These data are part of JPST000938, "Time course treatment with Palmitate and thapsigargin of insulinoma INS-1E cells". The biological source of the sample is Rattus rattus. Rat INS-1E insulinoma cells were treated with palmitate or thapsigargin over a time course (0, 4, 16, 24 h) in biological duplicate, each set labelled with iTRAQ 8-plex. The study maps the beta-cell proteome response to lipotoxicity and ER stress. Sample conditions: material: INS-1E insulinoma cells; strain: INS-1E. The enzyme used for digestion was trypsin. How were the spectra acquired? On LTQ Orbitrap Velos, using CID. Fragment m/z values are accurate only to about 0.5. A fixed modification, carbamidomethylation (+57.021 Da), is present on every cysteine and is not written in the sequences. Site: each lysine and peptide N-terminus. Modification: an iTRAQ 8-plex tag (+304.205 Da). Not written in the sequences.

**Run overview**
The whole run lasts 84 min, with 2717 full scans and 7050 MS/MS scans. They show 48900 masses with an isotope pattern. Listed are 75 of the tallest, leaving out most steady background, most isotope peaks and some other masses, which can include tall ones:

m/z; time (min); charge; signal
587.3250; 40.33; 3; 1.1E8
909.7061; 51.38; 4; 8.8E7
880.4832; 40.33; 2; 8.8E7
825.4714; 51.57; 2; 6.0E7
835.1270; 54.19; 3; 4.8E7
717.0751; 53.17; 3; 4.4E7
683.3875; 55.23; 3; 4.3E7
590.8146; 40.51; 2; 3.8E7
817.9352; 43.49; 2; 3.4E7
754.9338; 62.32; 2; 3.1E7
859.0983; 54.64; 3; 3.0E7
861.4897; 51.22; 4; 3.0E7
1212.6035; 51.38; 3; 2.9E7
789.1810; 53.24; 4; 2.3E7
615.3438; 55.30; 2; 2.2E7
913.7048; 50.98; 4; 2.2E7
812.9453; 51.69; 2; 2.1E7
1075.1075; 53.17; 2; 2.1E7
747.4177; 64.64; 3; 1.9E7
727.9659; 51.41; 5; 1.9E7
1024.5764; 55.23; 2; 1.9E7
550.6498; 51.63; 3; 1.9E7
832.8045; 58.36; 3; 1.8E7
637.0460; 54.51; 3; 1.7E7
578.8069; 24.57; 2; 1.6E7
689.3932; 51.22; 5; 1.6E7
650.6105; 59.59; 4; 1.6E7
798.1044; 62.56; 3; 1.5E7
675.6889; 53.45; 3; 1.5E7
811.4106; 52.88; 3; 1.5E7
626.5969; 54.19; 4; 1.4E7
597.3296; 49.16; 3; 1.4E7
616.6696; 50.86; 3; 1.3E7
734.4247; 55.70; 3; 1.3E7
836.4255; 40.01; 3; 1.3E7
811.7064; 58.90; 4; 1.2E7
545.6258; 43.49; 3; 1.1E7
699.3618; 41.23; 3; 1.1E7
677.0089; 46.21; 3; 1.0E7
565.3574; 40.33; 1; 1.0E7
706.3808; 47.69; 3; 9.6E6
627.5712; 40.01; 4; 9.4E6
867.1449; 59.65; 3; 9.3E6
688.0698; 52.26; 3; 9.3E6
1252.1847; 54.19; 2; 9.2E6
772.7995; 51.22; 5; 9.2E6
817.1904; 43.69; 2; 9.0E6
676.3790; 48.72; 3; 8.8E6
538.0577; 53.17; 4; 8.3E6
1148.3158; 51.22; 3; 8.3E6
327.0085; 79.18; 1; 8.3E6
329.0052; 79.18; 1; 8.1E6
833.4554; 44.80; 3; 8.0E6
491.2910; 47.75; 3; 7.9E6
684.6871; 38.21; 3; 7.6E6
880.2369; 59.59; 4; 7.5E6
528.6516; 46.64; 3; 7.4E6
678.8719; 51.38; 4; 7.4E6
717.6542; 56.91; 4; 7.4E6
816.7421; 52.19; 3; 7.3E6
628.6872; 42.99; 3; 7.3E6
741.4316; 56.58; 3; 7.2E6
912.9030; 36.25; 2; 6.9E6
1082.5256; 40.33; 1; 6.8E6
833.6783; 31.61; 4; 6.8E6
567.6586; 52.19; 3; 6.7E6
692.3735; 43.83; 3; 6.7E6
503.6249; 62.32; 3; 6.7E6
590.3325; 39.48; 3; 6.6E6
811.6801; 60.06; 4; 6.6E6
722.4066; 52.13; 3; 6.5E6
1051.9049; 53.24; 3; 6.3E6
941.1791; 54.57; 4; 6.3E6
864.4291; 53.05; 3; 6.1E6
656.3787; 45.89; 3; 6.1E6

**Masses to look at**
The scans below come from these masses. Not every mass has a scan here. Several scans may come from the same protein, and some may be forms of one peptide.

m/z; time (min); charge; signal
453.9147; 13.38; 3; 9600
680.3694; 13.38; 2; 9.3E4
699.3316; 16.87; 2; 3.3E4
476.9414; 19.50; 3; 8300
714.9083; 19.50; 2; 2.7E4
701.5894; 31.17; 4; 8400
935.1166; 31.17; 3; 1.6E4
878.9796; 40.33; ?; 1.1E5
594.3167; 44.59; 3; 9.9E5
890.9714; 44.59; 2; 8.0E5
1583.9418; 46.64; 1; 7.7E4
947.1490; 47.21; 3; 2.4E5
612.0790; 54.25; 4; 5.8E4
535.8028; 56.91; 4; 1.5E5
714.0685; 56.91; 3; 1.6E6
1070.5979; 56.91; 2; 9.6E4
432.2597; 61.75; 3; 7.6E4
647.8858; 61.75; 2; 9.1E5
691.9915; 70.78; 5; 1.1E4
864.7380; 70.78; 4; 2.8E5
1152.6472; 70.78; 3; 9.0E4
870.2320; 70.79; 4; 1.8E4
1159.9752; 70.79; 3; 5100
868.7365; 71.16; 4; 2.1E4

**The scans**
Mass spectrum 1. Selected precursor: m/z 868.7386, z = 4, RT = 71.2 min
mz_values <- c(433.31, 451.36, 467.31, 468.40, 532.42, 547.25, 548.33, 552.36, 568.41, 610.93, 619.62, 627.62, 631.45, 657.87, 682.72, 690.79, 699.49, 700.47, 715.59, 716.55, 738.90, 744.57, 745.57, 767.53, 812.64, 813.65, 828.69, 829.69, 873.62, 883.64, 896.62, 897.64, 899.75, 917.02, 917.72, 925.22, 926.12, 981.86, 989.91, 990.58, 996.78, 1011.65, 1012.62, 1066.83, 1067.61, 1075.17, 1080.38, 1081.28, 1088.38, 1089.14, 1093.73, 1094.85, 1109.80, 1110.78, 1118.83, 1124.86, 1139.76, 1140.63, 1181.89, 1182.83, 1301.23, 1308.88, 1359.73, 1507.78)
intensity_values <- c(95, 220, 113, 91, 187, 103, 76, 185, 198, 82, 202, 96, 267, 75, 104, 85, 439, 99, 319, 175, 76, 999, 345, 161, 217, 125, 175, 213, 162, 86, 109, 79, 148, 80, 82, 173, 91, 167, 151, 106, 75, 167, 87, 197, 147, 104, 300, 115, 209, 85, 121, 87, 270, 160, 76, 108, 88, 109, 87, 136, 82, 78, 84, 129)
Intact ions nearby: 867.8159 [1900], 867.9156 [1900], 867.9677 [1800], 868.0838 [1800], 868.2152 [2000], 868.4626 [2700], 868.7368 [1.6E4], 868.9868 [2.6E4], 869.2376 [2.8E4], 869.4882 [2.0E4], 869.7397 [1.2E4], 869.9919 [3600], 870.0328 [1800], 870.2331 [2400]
Best match: QVVLIP(+15.99)GLISGLEEDQYGM(+15.99)PLAIFTK
Conf.: low
Lower-ranked matches: QVVLIPGLISGLEEDQYGM(+15.99)P(+15.99)LAIFTK - very low; QVVLIP(+15.99)GLISGLEEDQYGMP(+15.99)LAIFTK - very low
The site of the modification is ambiguous.
Marked peaks under the best match: 451.36 y1 | 552.36 y2 | 699.49 y3 | 812.64 y4 | 883.64 y5 | 996.78 y6 | 1093.73 y7 | 917.02 y13²⁺ | 981.86 y14²⁺ | 1066.83 y16²⁺ | 433.31 b1 | 532.42 b2 | 631.45 b3 | 744.57 b4 | 1140.63 b8 | 1088.38 b17²⁺ | 700.47 y3 M+1 | 745.57 b4 M+1 | 813.65 y4 M+1 | 1094.85 y7 M+1

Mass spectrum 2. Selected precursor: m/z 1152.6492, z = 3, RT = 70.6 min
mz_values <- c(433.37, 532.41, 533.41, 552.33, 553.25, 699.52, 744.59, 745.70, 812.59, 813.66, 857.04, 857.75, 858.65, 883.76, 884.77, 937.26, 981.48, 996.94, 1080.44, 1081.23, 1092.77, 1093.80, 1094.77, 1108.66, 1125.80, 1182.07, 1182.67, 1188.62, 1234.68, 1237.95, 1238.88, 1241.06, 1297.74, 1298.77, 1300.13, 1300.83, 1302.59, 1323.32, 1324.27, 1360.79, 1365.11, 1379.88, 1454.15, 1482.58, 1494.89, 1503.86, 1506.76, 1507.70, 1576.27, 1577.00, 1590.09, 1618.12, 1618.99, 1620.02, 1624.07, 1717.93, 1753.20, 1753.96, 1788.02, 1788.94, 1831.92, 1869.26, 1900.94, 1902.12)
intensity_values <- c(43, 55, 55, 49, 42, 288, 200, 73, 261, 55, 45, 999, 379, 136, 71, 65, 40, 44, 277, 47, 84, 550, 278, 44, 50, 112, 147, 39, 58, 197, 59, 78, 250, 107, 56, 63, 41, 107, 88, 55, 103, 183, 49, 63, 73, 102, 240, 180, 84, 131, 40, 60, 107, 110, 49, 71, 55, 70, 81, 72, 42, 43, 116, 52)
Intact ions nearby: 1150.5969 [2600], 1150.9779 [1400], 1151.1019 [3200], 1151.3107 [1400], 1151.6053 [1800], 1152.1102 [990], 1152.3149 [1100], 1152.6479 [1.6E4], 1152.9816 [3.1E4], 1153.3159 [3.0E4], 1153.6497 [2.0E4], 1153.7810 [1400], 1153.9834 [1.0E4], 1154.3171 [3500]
Best match: QVVLIPGLISGLEEDQYGM(+15.99)PLAIFTK
Conf.: high
Marked peaks: 552.33 y2 | 699.52 y3 | 812.59 y4 | 883.76 y5 | 1093.80 y7 | 1297.74 y9 | 981.48 y14²⁺ | 532.41 b2 | 744.59 b4 | 857.75 b5 | 1237.95 b9 | 1624.07 b13 | 1753.20 b14 | 1080.44 b17²⁺ | 1108.66 b18²⁺ | 1182.07 b19²⁺ | 745.70 b4 M+1 | 813.66 y4 M+1 | 858.65 b5 M+1 | 884.77 y5 M+1 | 1094.77 y7 M+1 | 1238.88 b9 M+1 | 1298.77 y9 M+1

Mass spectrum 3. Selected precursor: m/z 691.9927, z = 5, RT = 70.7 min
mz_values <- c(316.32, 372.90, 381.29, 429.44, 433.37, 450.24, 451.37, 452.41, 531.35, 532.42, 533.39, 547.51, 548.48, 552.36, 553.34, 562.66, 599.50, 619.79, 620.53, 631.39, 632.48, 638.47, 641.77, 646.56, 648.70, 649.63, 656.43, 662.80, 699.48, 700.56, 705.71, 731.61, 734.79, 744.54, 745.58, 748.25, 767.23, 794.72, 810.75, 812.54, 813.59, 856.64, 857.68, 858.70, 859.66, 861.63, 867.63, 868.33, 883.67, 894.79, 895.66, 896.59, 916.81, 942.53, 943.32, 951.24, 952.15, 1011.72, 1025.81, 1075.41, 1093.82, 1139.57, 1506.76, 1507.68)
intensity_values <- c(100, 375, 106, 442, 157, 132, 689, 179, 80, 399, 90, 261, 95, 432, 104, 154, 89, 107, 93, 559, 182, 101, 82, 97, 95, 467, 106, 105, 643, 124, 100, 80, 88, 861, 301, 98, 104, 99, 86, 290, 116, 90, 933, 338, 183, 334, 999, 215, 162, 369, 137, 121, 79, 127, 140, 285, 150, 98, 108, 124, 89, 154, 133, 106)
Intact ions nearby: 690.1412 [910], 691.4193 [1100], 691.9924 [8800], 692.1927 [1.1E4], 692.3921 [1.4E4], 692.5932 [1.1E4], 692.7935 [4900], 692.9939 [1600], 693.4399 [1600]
Same neutral mass as scan 2, at another charge and at about the same time. Recurring here: that scan's b2, b4, b5, y2, y3, y4, y5 and y7.
Best match: QVVLIPGLISGLEEDQYGM(+15.99)PLAIFTK
Conf.: high
Marked peaks: 451.37 y1 | 552.36 y2 | 699.48 y3 | 812.54 y4 | 883.67 y5 | 1093.82 y7 | 547.51 y7²⁺ | 649.63 y9²⁺ | 916.81 y13²⁺ | 532.42 b2 | 631.39 b3 | 744.54 b4 | 372.90 b4²⁺ | 857.68 b5 | 429.44 b5²⁺ | 1011.72 b7 | 433.37 b1 or y1-H2O | 452.41 y1 M+1 | 533.39 b2 M+1 | 553.34 y2 M+1 | 632.48 b3 M+1 | 700.56 y3 M+1 | 745.58 b4 M+1 | 813.59 y4 M+1 | 858.70 b5 M+1

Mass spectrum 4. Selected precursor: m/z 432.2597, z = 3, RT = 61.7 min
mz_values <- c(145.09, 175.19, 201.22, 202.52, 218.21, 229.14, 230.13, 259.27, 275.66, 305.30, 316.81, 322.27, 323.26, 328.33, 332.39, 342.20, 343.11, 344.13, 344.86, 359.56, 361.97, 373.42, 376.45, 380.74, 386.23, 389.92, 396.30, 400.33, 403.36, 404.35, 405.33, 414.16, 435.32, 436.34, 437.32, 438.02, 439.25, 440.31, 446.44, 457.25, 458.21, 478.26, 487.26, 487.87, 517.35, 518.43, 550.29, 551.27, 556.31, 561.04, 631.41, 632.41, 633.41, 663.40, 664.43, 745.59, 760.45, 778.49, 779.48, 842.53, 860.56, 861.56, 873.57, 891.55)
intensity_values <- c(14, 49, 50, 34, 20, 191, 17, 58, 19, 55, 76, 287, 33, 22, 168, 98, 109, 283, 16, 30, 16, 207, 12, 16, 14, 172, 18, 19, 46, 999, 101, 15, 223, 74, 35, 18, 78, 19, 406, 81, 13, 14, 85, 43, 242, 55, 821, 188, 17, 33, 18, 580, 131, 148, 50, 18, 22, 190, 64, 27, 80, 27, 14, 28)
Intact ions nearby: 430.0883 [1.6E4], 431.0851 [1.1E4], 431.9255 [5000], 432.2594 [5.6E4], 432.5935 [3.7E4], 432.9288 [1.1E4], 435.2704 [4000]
Best match: VLDLDLFR
Conf.: high
Marked peaks: 175.19 y1 | 322.27 y2 | 435.32 y3 | 550.29 y4 | 663.40 y5 | 332.39 y5²⁺ | 778.49 y6 | 389.92 y6²⁺ | 891.55 y7 | 446.44 y7²⁺ | 404.35 b1 | 517.35 b2 | 632.41 b3 | 373.42 b4²⁺ | 860.56 b5 | 487.26 b6²⁺ | 561.04 b7²⁺ | 305.30 y2-NH3 | 760.45 y6-H2O | 842.53 b5-H2O | 405.33 b1 M+1 | 436.34 y3 M+1 | 518.43 b2 M+1 | 551.27 y4 M+1 | 633.41 b3 M+1 | 664.43 y5 M+1 | 779.48 y6 M+1 | 861.56 b5 M+1

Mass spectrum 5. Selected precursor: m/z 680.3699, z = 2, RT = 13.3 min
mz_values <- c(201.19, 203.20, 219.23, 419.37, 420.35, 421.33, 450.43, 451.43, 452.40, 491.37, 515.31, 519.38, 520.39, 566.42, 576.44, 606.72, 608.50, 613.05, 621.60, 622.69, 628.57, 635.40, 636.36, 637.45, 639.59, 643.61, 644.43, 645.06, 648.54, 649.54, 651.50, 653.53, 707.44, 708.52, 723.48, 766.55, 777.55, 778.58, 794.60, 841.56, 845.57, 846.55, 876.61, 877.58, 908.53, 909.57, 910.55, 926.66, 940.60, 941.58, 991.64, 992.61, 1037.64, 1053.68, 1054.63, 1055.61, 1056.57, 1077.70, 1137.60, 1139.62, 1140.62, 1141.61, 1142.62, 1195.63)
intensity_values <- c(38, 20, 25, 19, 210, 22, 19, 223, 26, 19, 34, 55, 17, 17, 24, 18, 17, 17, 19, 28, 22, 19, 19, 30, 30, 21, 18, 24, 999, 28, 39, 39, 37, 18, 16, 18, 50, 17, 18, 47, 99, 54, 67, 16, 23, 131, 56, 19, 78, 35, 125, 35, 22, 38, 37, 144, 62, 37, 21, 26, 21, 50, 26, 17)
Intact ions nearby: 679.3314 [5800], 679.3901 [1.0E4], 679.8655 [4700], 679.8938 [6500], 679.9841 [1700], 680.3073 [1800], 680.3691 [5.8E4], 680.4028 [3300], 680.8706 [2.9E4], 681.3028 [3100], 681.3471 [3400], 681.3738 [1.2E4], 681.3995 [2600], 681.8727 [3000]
Best match: DVGM(+15.99)ADK
Conf.: high
Marked peaks: 451.43 y1 | 566.42 y2 | 637.45 y3 | 841.56 y5 | 940.60 y6 | 420.35 b1 | 519.38 b2 | 576.44 b3 | 723.48 b4 | 909.57 b6 | 452.40 y1 M+1 | 520.39 b2 M+1 | 910.55 b6 M+1 | 941.58 y6 M+1

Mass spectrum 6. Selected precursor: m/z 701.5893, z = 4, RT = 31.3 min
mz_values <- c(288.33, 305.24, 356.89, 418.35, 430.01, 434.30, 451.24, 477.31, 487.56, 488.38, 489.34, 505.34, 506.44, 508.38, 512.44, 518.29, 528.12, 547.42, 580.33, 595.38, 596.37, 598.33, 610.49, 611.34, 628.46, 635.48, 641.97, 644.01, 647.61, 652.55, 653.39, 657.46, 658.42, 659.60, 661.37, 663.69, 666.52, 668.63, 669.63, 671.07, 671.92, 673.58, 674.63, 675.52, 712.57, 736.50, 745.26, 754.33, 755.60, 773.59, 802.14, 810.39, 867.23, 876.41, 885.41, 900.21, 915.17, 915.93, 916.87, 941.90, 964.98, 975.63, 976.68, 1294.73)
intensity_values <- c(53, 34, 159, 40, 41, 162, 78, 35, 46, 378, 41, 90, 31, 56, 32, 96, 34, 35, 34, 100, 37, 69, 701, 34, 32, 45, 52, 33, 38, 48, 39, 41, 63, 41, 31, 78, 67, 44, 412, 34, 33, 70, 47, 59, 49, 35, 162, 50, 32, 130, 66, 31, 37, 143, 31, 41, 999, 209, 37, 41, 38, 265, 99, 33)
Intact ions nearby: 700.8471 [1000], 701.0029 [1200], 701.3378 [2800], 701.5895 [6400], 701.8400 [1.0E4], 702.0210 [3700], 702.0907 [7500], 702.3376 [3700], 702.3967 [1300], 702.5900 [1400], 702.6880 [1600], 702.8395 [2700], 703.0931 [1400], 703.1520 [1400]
Best match: LEQSNVPEGPGSGTGDESSGPRGER
Conf.: fairly high
Marked peaks: 773.59 y16²⁺ | 802.14 y17²⁺ | 915.17 y19²⁺ | 610.49 y19³⁺ | 418.35 b1 | 547.42 b2 | 675.52 b3 | 876.41 b5 | 975.63 b6 | 657.46 b3-H2O | 658.42 b3-NH3 | 976.68 b6 M+1

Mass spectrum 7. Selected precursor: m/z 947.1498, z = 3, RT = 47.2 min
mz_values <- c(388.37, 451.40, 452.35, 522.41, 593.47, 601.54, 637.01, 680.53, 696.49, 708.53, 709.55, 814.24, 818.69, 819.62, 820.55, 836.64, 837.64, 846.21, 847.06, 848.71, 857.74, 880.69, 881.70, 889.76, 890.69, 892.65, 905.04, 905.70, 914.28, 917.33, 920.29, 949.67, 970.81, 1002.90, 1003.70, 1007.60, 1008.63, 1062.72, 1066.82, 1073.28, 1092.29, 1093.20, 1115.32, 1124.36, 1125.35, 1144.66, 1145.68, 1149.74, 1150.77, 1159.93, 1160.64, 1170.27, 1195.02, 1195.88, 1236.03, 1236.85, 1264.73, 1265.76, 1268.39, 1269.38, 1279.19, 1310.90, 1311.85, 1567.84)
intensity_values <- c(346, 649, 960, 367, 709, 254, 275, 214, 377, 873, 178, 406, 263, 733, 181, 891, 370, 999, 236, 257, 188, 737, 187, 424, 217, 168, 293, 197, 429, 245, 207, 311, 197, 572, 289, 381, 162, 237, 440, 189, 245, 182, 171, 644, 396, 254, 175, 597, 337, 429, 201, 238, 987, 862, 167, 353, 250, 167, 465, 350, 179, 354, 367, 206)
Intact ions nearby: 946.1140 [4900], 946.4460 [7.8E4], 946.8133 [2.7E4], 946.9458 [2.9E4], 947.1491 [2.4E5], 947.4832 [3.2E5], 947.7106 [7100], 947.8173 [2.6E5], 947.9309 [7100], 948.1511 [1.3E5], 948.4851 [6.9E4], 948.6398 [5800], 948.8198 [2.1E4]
Best match: MP(+15.99)FPVN(+0.98)HGASSEDSLLQDAAK
Conf.: low
Lower-ranked matches: M(+15.99)PFPVN(+0.98)HGASSEDSLLQDAAK - very low; MPFP(+15.99)VN(+0.98)HGASSEDSLLQDAAK - very low
The site of the modification is ambiguous.
Marked peaks under the best match: 451.40 y1 | 522.41 y2 | 593.47 y3 | 708.53 y4 | 836.64 y5 | 949.67 y6 | 1062.72 y7 | 1149.74 y8 | 1264.73 y9 | 1567.84 y12 | 848.71 y14²⁺ | 917.33 y15²⁺ | 696.49 b3 | 892.65 b5 | 1007.60 b6 | 1144.66 b7 | 601.54 b8²⁺ | 637.01 b9²⁺ | 680.53 b10²⁺ | 846.21 b13²⁺ | 889.76 b14²⁺ | 1002.90 b16²⁺ | 1066.82 b17²⁺ | 1124.36 b18²⁺ | 1159.93 b19²⁺ | 1195.02 b20²⁺ | 1115.32 b18-H2O²⁺ | 709.55 y4 M+1 | 837.64 y5 M+1 | 1008.63 b6 M+1 | 1145.68 b7 M+1 | 1150.77 y8 M+1 | 1265.76 y9 M+1

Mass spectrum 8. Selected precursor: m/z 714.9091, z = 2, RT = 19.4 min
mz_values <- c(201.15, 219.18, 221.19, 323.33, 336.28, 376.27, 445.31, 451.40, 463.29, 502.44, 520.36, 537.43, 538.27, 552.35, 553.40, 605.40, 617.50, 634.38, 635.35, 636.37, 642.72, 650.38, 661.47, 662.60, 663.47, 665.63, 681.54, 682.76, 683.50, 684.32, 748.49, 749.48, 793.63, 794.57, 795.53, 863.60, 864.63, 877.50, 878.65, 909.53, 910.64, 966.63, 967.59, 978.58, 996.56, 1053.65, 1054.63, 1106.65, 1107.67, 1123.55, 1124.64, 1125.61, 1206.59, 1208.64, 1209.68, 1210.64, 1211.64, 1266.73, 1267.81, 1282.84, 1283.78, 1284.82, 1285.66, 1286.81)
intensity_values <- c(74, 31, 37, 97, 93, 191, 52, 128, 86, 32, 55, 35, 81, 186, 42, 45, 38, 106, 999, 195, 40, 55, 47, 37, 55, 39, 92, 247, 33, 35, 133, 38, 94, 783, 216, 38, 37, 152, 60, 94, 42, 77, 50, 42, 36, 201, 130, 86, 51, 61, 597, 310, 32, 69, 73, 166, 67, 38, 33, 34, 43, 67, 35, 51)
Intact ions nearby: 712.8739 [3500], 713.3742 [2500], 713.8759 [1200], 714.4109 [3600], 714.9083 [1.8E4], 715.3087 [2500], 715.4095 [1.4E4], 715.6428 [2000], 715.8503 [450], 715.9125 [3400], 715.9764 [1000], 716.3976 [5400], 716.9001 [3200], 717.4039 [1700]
Best match: ASGN(+0.98)LETK
Conf.: fairly high
Lower-ranked matches: ASGN(+0.98)IETK - very low
The sequence fits with Ile and with Leu.
Marked peaks under the best match: 451.40 y1 | 552.35 y2 | 681.54 y3 | 794.57 y4 | 909.53 y5 | 966.63 y6 | 1053.65 y7 | 376.27 b1 | 463.29 b2 | 520.36 b3 | 635.35 b4 | 748.49 b5 | 877.50 b6 | 978.58 b7 | 663.47 y3-H2O | 445.31 b2-H2O | 502.44 b3-H2O | 617.50 b4-H2O | 553.40 y2 M+1 | 636.37 b4 M+1 | 749.48 b5 M+1 | 795.53 y4 M+1 | 878.65 b6 M+1 | 910.64 y5 M+1 | 967.59 y6 M+1 | 1054.63 y7 M+1

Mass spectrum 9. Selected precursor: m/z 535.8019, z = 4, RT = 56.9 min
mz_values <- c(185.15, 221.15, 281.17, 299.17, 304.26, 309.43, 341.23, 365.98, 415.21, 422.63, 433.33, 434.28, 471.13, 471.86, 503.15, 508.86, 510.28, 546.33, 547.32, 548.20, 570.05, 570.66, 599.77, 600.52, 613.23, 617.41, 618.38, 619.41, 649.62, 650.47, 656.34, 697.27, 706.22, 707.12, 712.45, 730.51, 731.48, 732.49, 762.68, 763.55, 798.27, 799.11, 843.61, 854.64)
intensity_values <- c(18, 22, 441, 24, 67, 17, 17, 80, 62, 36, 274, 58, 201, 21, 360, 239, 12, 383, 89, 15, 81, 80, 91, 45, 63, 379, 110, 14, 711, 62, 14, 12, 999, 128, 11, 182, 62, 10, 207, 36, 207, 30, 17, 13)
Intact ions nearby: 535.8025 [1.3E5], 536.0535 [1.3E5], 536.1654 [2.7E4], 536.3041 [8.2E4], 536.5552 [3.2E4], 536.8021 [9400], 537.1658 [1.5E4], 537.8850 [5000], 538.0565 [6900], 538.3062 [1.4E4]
Best match: EVPRAPEDVILALEER
Conf.: high
Marked peaks: 304.26 y2 | 433.33 y3 | 546.33 y4 | 617.41 y5 | 730.51 y6 | 365.98 y6²⁺ | 843.61 y7 | 471.86 y8²⁺ | 570.05 y15³⁺ | 599.77 b8²⁺ | 649.62 b9²⁺ | 706.22 b10²⁺ | 762.68 b11²⁺ | 798.27 b12²⁺ | 415.21 y3-H2O | 547.32 y4 M+1 | 618.38 y5 M+1 | 731.48 y6 M+1

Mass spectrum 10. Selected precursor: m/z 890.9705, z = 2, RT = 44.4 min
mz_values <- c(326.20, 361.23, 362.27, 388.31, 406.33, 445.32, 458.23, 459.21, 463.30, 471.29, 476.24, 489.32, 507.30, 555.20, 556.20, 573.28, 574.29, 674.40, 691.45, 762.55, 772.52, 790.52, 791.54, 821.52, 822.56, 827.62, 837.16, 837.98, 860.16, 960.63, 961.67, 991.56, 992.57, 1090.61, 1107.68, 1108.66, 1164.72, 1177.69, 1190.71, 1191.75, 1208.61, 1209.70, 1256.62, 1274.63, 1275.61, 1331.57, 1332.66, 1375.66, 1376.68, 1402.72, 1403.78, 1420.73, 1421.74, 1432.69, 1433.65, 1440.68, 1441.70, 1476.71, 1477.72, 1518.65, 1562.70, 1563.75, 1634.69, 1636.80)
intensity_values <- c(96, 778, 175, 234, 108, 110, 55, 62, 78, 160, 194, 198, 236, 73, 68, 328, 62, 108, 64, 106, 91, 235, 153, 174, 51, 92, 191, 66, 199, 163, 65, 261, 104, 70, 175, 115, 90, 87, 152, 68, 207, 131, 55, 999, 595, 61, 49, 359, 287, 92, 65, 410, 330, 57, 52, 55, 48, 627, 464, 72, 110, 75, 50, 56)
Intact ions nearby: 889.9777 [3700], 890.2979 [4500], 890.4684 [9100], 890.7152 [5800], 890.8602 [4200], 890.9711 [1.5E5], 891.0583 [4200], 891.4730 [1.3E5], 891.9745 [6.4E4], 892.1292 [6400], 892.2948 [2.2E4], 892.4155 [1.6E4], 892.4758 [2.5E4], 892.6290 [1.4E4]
Best match: TTPSVVAFTPDGER
Conf.: high
Marked peaks: 361.23 y3 | 476.24 y4 | 573.28 y5 | 674.40 y6 | 821.52 y7 | 991.56 y9 | 1090.61 y10 | 1177.69 y11 | 1274.63 y12 | 1375.66 y13 | 406.33 b1 | 507.30 b2 | 691.45 b4 | 790.52 b5 | 960.63 b7 | 1107.68 b8 | 1208.61 b9 | 1420.73 b11 | 458.23 y4-H2O | 459.21 y4-NH3 | 555.20 y5-H2O | 1256.62 y12-H2O | 489.32 b2-H2O | 772.52 b5-H2O | 1190.71 b9-H2O | 1402.72 b11-H2O | 762.55 a5 | 362.27 y3 M+1 | 574.29 y5 M+1 | 791.54 b5 M+1 | 822.56 y7 M+1 | 961.67 b7 M+1 | 992.57 y9 M+1 | 1108.66 b8 M+1 | 1191.75 b9-H2O M+1 | 1209.70 b9 M+1 | 1275.61 y12 M+1 | 1376.68 y13 M+1 | 1421.74 b11 M+1

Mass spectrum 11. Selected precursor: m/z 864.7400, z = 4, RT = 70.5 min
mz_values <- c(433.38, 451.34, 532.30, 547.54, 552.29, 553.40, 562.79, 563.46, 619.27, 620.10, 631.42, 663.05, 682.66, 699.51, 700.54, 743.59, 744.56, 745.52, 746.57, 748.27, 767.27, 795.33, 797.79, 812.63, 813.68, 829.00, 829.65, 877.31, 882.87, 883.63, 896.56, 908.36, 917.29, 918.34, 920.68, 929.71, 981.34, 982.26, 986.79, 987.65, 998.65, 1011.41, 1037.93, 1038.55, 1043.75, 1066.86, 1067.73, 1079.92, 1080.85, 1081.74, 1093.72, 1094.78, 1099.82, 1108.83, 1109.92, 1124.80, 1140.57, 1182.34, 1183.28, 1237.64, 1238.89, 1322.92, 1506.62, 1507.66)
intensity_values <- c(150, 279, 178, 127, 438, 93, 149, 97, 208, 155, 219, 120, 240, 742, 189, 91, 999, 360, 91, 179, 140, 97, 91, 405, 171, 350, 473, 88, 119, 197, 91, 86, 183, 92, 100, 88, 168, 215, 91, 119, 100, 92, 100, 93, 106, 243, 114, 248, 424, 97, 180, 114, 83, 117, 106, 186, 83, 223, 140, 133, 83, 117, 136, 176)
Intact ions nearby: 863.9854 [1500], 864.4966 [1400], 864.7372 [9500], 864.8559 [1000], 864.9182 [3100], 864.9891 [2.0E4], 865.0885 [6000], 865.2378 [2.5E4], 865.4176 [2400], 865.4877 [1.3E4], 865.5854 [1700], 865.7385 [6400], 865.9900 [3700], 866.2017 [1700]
The same neutral mass as scan 3, at another charge and at about the same time. Recurring here: that scan's b4, y1, y2, y3, y5, y7, y7²⁺ and y13²⁺.
Best match: QVVLIPGLISGLEEDQYGM(+15.99)PLAIFTK
Conf.: high
Marked peaks: 451.34 y1 | 552.29 y2 | 699.51 y3 | 883.63 y5 | 1093.72 y7 | 547.54 y7²⁺ | 917.29 y13²⁺ | 1037.93 y15²⁺ | 1066.86 y16²⁺ | 532.30 b2 | 631.42 b3 | 744.56 b4 | 1124.80 b8 | 877.31 b14²⁺ | 998.65 b16²⁺ | 1108.83 b18²⁺ | 1182.34 b19²⁺ | 1322.92 b22²⁺ | 1099.82 b18-H2O²⁺ | 829.65 a5 | 433.38 b1 or y1-H2O | 812.63 y4 or b13²⁺ | 553.40 y2 M+1 | 700.54 y3 M+1 | 745.52 b4 M+1 | 1094.78 y7 M+1

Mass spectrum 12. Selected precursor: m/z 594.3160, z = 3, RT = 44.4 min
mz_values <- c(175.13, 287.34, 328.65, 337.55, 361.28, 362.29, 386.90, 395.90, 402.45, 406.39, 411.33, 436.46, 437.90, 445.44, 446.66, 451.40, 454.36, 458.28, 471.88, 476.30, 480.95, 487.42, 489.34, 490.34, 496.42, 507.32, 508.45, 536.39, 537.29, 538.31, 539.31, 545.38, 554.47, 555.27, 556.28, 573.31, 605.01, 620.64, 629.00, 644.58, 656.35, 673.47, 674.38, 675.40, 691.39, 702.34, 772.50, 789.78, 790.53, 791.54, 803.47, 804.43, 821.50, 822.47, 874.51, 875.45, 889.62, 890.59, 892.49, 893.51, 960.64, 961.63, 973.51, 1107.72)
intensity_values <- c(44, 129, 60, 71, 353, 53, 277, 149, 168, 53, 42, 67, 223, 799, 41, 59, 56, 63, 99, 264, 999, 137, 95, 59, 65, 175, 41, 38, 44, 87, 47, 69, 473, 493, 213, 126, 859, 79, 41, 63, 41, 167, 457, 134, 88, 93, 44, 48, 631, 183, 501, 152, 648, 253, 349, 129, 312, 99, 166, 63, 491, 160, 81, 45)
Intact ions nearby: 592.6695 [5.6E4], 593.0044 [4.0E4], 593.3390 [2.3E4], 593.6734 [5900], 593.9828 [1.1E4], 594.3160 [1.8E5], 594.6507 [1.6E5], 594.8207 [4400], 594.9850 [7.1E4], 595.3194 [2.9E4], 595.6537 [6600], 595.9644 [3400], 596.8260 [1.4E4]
The same neutral mass as scan 10, in a different charge state and at about the same time. Shared peaks include scan 10's b5, b7, b8, y3, y4, y5, y6 and y7.
Best match: TTPSVVAFTPDGER
Conf.: high
Marked peaks: 175.13 y1 | 361.28 y3 | 476.30 y4 | 573.31 y5 | 287.34 y5²⁺ | 674.38 y6 | 821.50 y7 | 411.33 y7²⁺ | 892.49 y8 | 496.42 y9²⁺ | 406.39 b1 | 507.32 b2 | 691.39 b4 | 790.53 b5 | 395.90 b5²⁺ | 889.62 b6 | 445.44 b6²⁺ | 960.64 b7 | 480.95 b7²⁺ | 1107.72 b8 | 554.47 b8²⁺ | 605.01 b9²⁺ | 458.28 y4-H2O | 656.35 y6-H2O | 402.45 y7-H2O²⁺ | 437.90 y8-H2O²⁺ | 973.51 y9-H2O | 487.42 y9-H2O²⁺ | 629.00 y12-H2O²⁺ | 489.34 b2-H2O | 673.47 b4-H2O | 772.50 b5-H2O | 471.88 b7-H2O²⁺ | 545.38 b8-H2O²⁺ | 644.58 b10-H2O²⁺ | 362.29 y3 M+1 | 508.45 b2 M+1 | 675.40 y6 M+1 | 791.54 b5 M+1 | 822.47 y7 M+1 | 890.59 b6 M+1 | 893.51 y8 M+1 | 961.63 b7 M+1

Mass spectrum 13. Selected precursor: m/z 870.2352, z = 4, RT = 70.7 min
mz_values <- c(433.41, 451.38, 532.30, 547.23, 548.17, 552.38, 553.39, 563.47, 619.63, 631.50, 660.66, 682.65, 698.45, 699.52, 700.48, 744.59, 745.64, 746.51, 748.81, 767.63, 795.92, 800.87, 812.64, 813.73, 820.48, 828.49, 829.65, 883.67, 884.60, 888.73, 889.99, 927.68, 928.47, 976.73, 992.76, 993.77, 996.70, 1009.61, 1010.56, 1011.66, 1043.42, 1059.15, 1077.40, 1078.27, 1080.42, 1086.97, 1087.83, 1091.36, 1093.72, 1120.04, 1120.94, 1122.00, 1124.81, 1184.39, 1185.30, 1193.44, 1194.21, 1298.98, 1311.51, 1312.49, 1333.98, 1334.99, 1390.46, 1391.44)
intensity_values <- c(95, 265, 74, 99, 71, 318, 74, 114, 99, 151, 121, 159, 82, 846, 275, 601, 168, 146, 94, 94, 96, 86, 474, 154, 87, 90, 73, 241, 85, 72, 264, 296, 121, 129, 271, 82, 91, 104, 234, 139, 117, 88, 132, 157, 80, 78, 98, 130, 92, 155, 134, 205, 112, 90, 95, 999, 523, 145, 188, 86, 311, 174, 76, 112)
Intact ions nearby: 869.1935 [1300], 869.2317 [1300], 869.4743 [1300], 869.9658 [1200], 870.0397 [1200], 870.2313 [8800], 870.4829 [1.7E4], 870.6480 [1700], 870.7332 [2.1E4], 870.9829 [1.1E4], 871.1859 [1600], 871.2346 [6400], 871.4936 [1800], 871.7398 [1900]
Relative to scan 11, this peptide measures about 21.98 Da heavier. The peaks in common include that scan's b3, b4, b8, y1, y2, y3, y5 and y7. Shifted by that mass, divided by the ion's charge: that scan's b16²⁺ to 1009.61, b19²⁺ to 1193.44, b22²⁺ to 1333.98.
Best match: QVVLIPGLISGLEEDQYGM(+15.99)PLAIFTK plus a sodium ion in place of a proton (+21.982 Da), site not determined
Conf.: fairly high
Marked peaks: 451.38 y1 | 552.38 y2 | 699.52 y3 | 812.64 y4 | 883.67 y5 | 996.70 y6 | 1093.72 y7 | 992.76 y14²⁺ | 1311.51 y21²⁺ | 532.30 b2 | 631.50 b3 | 744.59 b4 | 1124.81 b8 | 1009.61 b16²⁺ | 1091.36 b17²⁺ | 1193.44 b19²⁺ | 1333.98 b22²⁺ | 1390.46 b23²⁺ | 1184.39 b19-H2O²⁺ | 433.41 b1 or y1-H2O | 553.39 y2 M+1 | 700.48 y3 M+1 | 745.64 b4 M+1 | 813.73 y4 M+1 | 884.60 y5 M+1

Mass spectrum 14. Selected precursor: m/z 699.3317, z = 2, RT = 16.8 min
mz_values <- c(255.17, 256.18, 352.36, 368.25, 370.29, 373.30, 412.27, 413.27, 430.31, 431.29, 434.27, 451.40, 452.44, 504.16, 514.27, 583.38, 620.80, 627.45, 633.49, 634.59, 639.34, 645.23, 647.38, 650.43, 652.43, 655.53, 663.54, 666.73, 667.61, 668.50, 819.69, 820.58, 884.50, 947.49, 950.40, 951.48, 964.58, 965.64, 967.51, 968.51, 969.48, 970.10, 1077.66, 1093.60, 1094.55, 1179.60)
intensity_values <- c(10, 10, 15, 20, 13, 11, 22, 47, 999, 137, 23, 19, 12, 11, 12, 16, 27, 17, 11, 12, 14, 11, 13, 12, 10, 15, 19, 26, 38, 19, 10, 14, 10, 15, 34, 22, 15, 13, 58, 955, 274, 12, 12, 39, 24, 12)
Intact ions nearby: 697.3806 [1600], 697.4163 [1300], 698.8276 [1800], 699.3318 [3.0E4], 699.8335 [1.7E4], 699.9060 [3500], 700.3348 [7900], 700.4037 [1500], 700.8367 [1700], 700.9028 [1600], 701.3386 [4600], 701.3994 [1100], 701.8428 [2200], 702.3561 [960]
Best match: EW(+31.99)NSDPGTR
Conf.: low
Marked peaks: 430.31 y4 | 434.27 b1 | 968.51 b5 | 412.27 y4-H2O | 413.27 y4-NH3 | 950.40 b5-H2O | 431.29 y4 M+1 | 969.48 b5 M+1

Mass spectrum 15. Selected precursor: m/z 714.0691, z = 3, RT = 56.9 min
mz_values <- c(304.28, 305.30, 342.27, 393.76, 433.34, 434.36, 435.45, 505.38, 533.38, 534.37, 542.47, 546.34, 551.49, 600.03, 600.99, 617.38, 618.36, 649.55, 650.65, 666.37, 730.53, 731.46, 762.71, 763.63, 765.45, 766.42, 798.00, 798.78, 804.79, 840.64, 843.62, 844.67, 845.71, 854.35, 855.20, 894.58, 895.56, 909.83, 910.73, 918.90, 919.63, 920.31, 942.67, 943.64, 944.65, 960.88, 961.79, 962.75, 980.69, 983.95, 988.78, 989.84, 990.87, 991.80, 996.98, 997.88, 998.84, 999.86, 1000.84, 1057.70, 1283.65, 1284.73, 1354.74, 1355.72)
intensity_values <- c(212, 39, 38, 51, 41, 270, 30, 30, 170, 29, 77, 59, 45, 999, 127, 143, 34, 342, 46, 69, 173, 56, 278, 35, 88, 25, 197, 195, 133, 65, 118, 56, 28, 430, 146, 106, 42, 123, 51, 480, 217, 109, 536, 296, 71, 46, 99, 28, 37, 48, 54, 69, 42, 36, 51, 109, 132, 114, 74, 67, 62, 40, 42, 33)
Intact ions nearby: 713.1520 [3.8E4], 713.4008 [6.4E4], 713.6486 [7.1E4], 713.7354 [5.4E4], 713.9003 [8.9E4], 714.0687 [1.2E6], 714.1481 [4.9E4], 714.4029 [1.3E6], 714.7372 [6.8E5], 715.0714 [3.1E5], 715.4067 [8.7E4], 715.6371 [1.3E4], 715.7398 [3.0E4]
Same neutral mass as scan 9, at another charge and at about the same time. Shared peaks include scan 9's b11²⁺, b12²⁺, y2, y3, y4, y5, y6 and y7.
Best match: EVPRAPEDVILALEER
Conf.: high
Marked peaks: 304.28 y2 | 433.34 y3 | 546.34 y4 | 617.38 y5 | 730.53 y6 | 843.62 y7 | 942.67 y8 | 1057.70 y9 | 1283.65 y11 | 1354.74 y12 | 804.79 y14²⁺ | 854.35 y15²⁺ | 434.36 b1 | 533.38 b2 | 542.47 b7²⁺ | 600.03 b8²⁺ | 649.55 b9²⁺ | 762.71 b11²⁺ | 798.00 b12²⁺ | 918.90 b14²⁺ | 840.64 b5-NH3 | 505.38 a2 | 435.45 b1 M+1 | 534.37 b2 M+1 | 618.36 y5 M+1 | 731.46 y6 M+1 | 844.67 y7 M+1 | 943.64 y8 M+1 | 1284.73 y11 M+1 | 1355.72 y12 M+1

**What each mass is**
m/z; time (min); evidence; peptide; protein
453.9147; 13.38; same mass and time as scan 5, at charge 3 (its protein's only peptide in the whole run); DVGM(+15.99)ADK; Dctn4 (rests on one peptide)
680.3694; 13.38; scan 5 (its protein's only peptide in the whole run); DVGM(+15.99)ADK; Dctn4 (rests on one peptide)
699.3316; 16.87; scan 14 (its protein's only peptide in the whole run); EW(+31.99)NSDPGTR (only a guess); Inpp5b, if the peptide is right (rests on one peptide)
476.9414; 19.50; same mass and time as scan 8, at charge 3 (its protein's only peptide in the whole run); ASGN(+0.98)LETK; Vdac3 (rests on one peptide)
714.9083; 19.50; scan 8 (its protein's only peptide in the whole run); ASGN(+0.98)LETK; Vdac3 (rests on one peptide)
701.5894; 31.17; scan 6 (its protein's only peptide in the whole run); LEQSNVPEGPGSGTGDESSGPRGER; Sptbn2 (rests on one peptide)
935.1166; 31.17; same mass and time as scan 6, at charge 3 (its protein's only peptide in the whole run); LEQSNVPEGPGSGTGDESSGPRGER; Sptbn2 (rests on one peptide)
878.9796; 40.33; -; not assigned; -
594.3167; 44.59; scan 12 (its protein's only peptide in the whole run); TTPSVVAFTPDGER; Hspa9 (rests on one peptide)
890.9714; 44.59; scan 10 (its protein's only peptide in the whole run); TTPSVVAFTPDGER; Hspa9 (rests on one peptide)
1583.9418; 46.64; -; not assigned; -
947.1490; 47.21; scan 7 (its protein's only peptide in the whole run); MP(+15.99)FPVN(+0.98)HGASSEDSLLQDAAK (site uncertain); Uchl1 (rests on one peptide)
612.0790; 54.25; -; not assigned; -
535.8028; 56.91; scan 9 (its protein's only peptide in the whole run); EVPRAPEDVILALEER; Mettl16 (rests on one peptide)
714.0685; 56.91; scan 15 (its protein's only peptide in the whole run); EVPRAPEDVILALEER; Mettl16 (rests on one peptide)
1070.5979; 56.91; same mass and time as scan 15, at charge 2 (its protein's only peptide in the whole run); EVPRAPEDVILALEER; Mettl16 (rests on one peptide)
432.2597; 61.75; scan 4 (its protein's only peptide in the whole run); VLDLDLFR; Sars1 (rests on one peptide)
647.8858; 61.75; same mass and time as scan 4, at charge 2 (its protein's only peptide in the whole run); VLDLDLFR; Sars1 (rests on one peptide)
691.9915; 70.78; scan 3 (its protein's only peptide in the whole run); QVVLIPGLISGLEEDQYGM(+15.99)PLAIFTK; Avl9 (rests on one peptide)
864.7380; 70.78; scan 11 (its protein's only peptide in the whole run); QVVLIPGLISGLEEDQYGM(+15.99)PLAIFTK; Avl9 (rests on one peptide)
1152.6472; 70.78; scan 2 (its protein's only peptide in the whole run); QVVLIPGLISGLEEDQYGM(+15.99)PLAIFTK; Avl9 (rests on one peptide)
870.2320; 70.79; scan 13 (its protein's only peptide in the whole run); QVVLIPGLISGLEEDQYGM(+15.99)PLAIFTK, carrying a sodium ion in place of a proton (+21.982 Da) at an undetermined site; Avl9 (rests on one peptide)
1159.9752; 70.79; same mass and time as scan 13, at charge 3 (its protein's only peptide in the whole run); QVVLIPGLISGLEEDQYGM(+15.99)PLAIFTK with a sodium ion in place of a proton (+21.982 Da); the site is not settled; Avl9 (rests on one peptide)
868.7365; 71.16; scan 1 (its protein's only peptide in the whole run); QVVLIP(+15.99)GLISGLEEDQYGM(+15.99)PLAIFTK (uncertain); Avl9, if the peptide is right (rests on one peptide)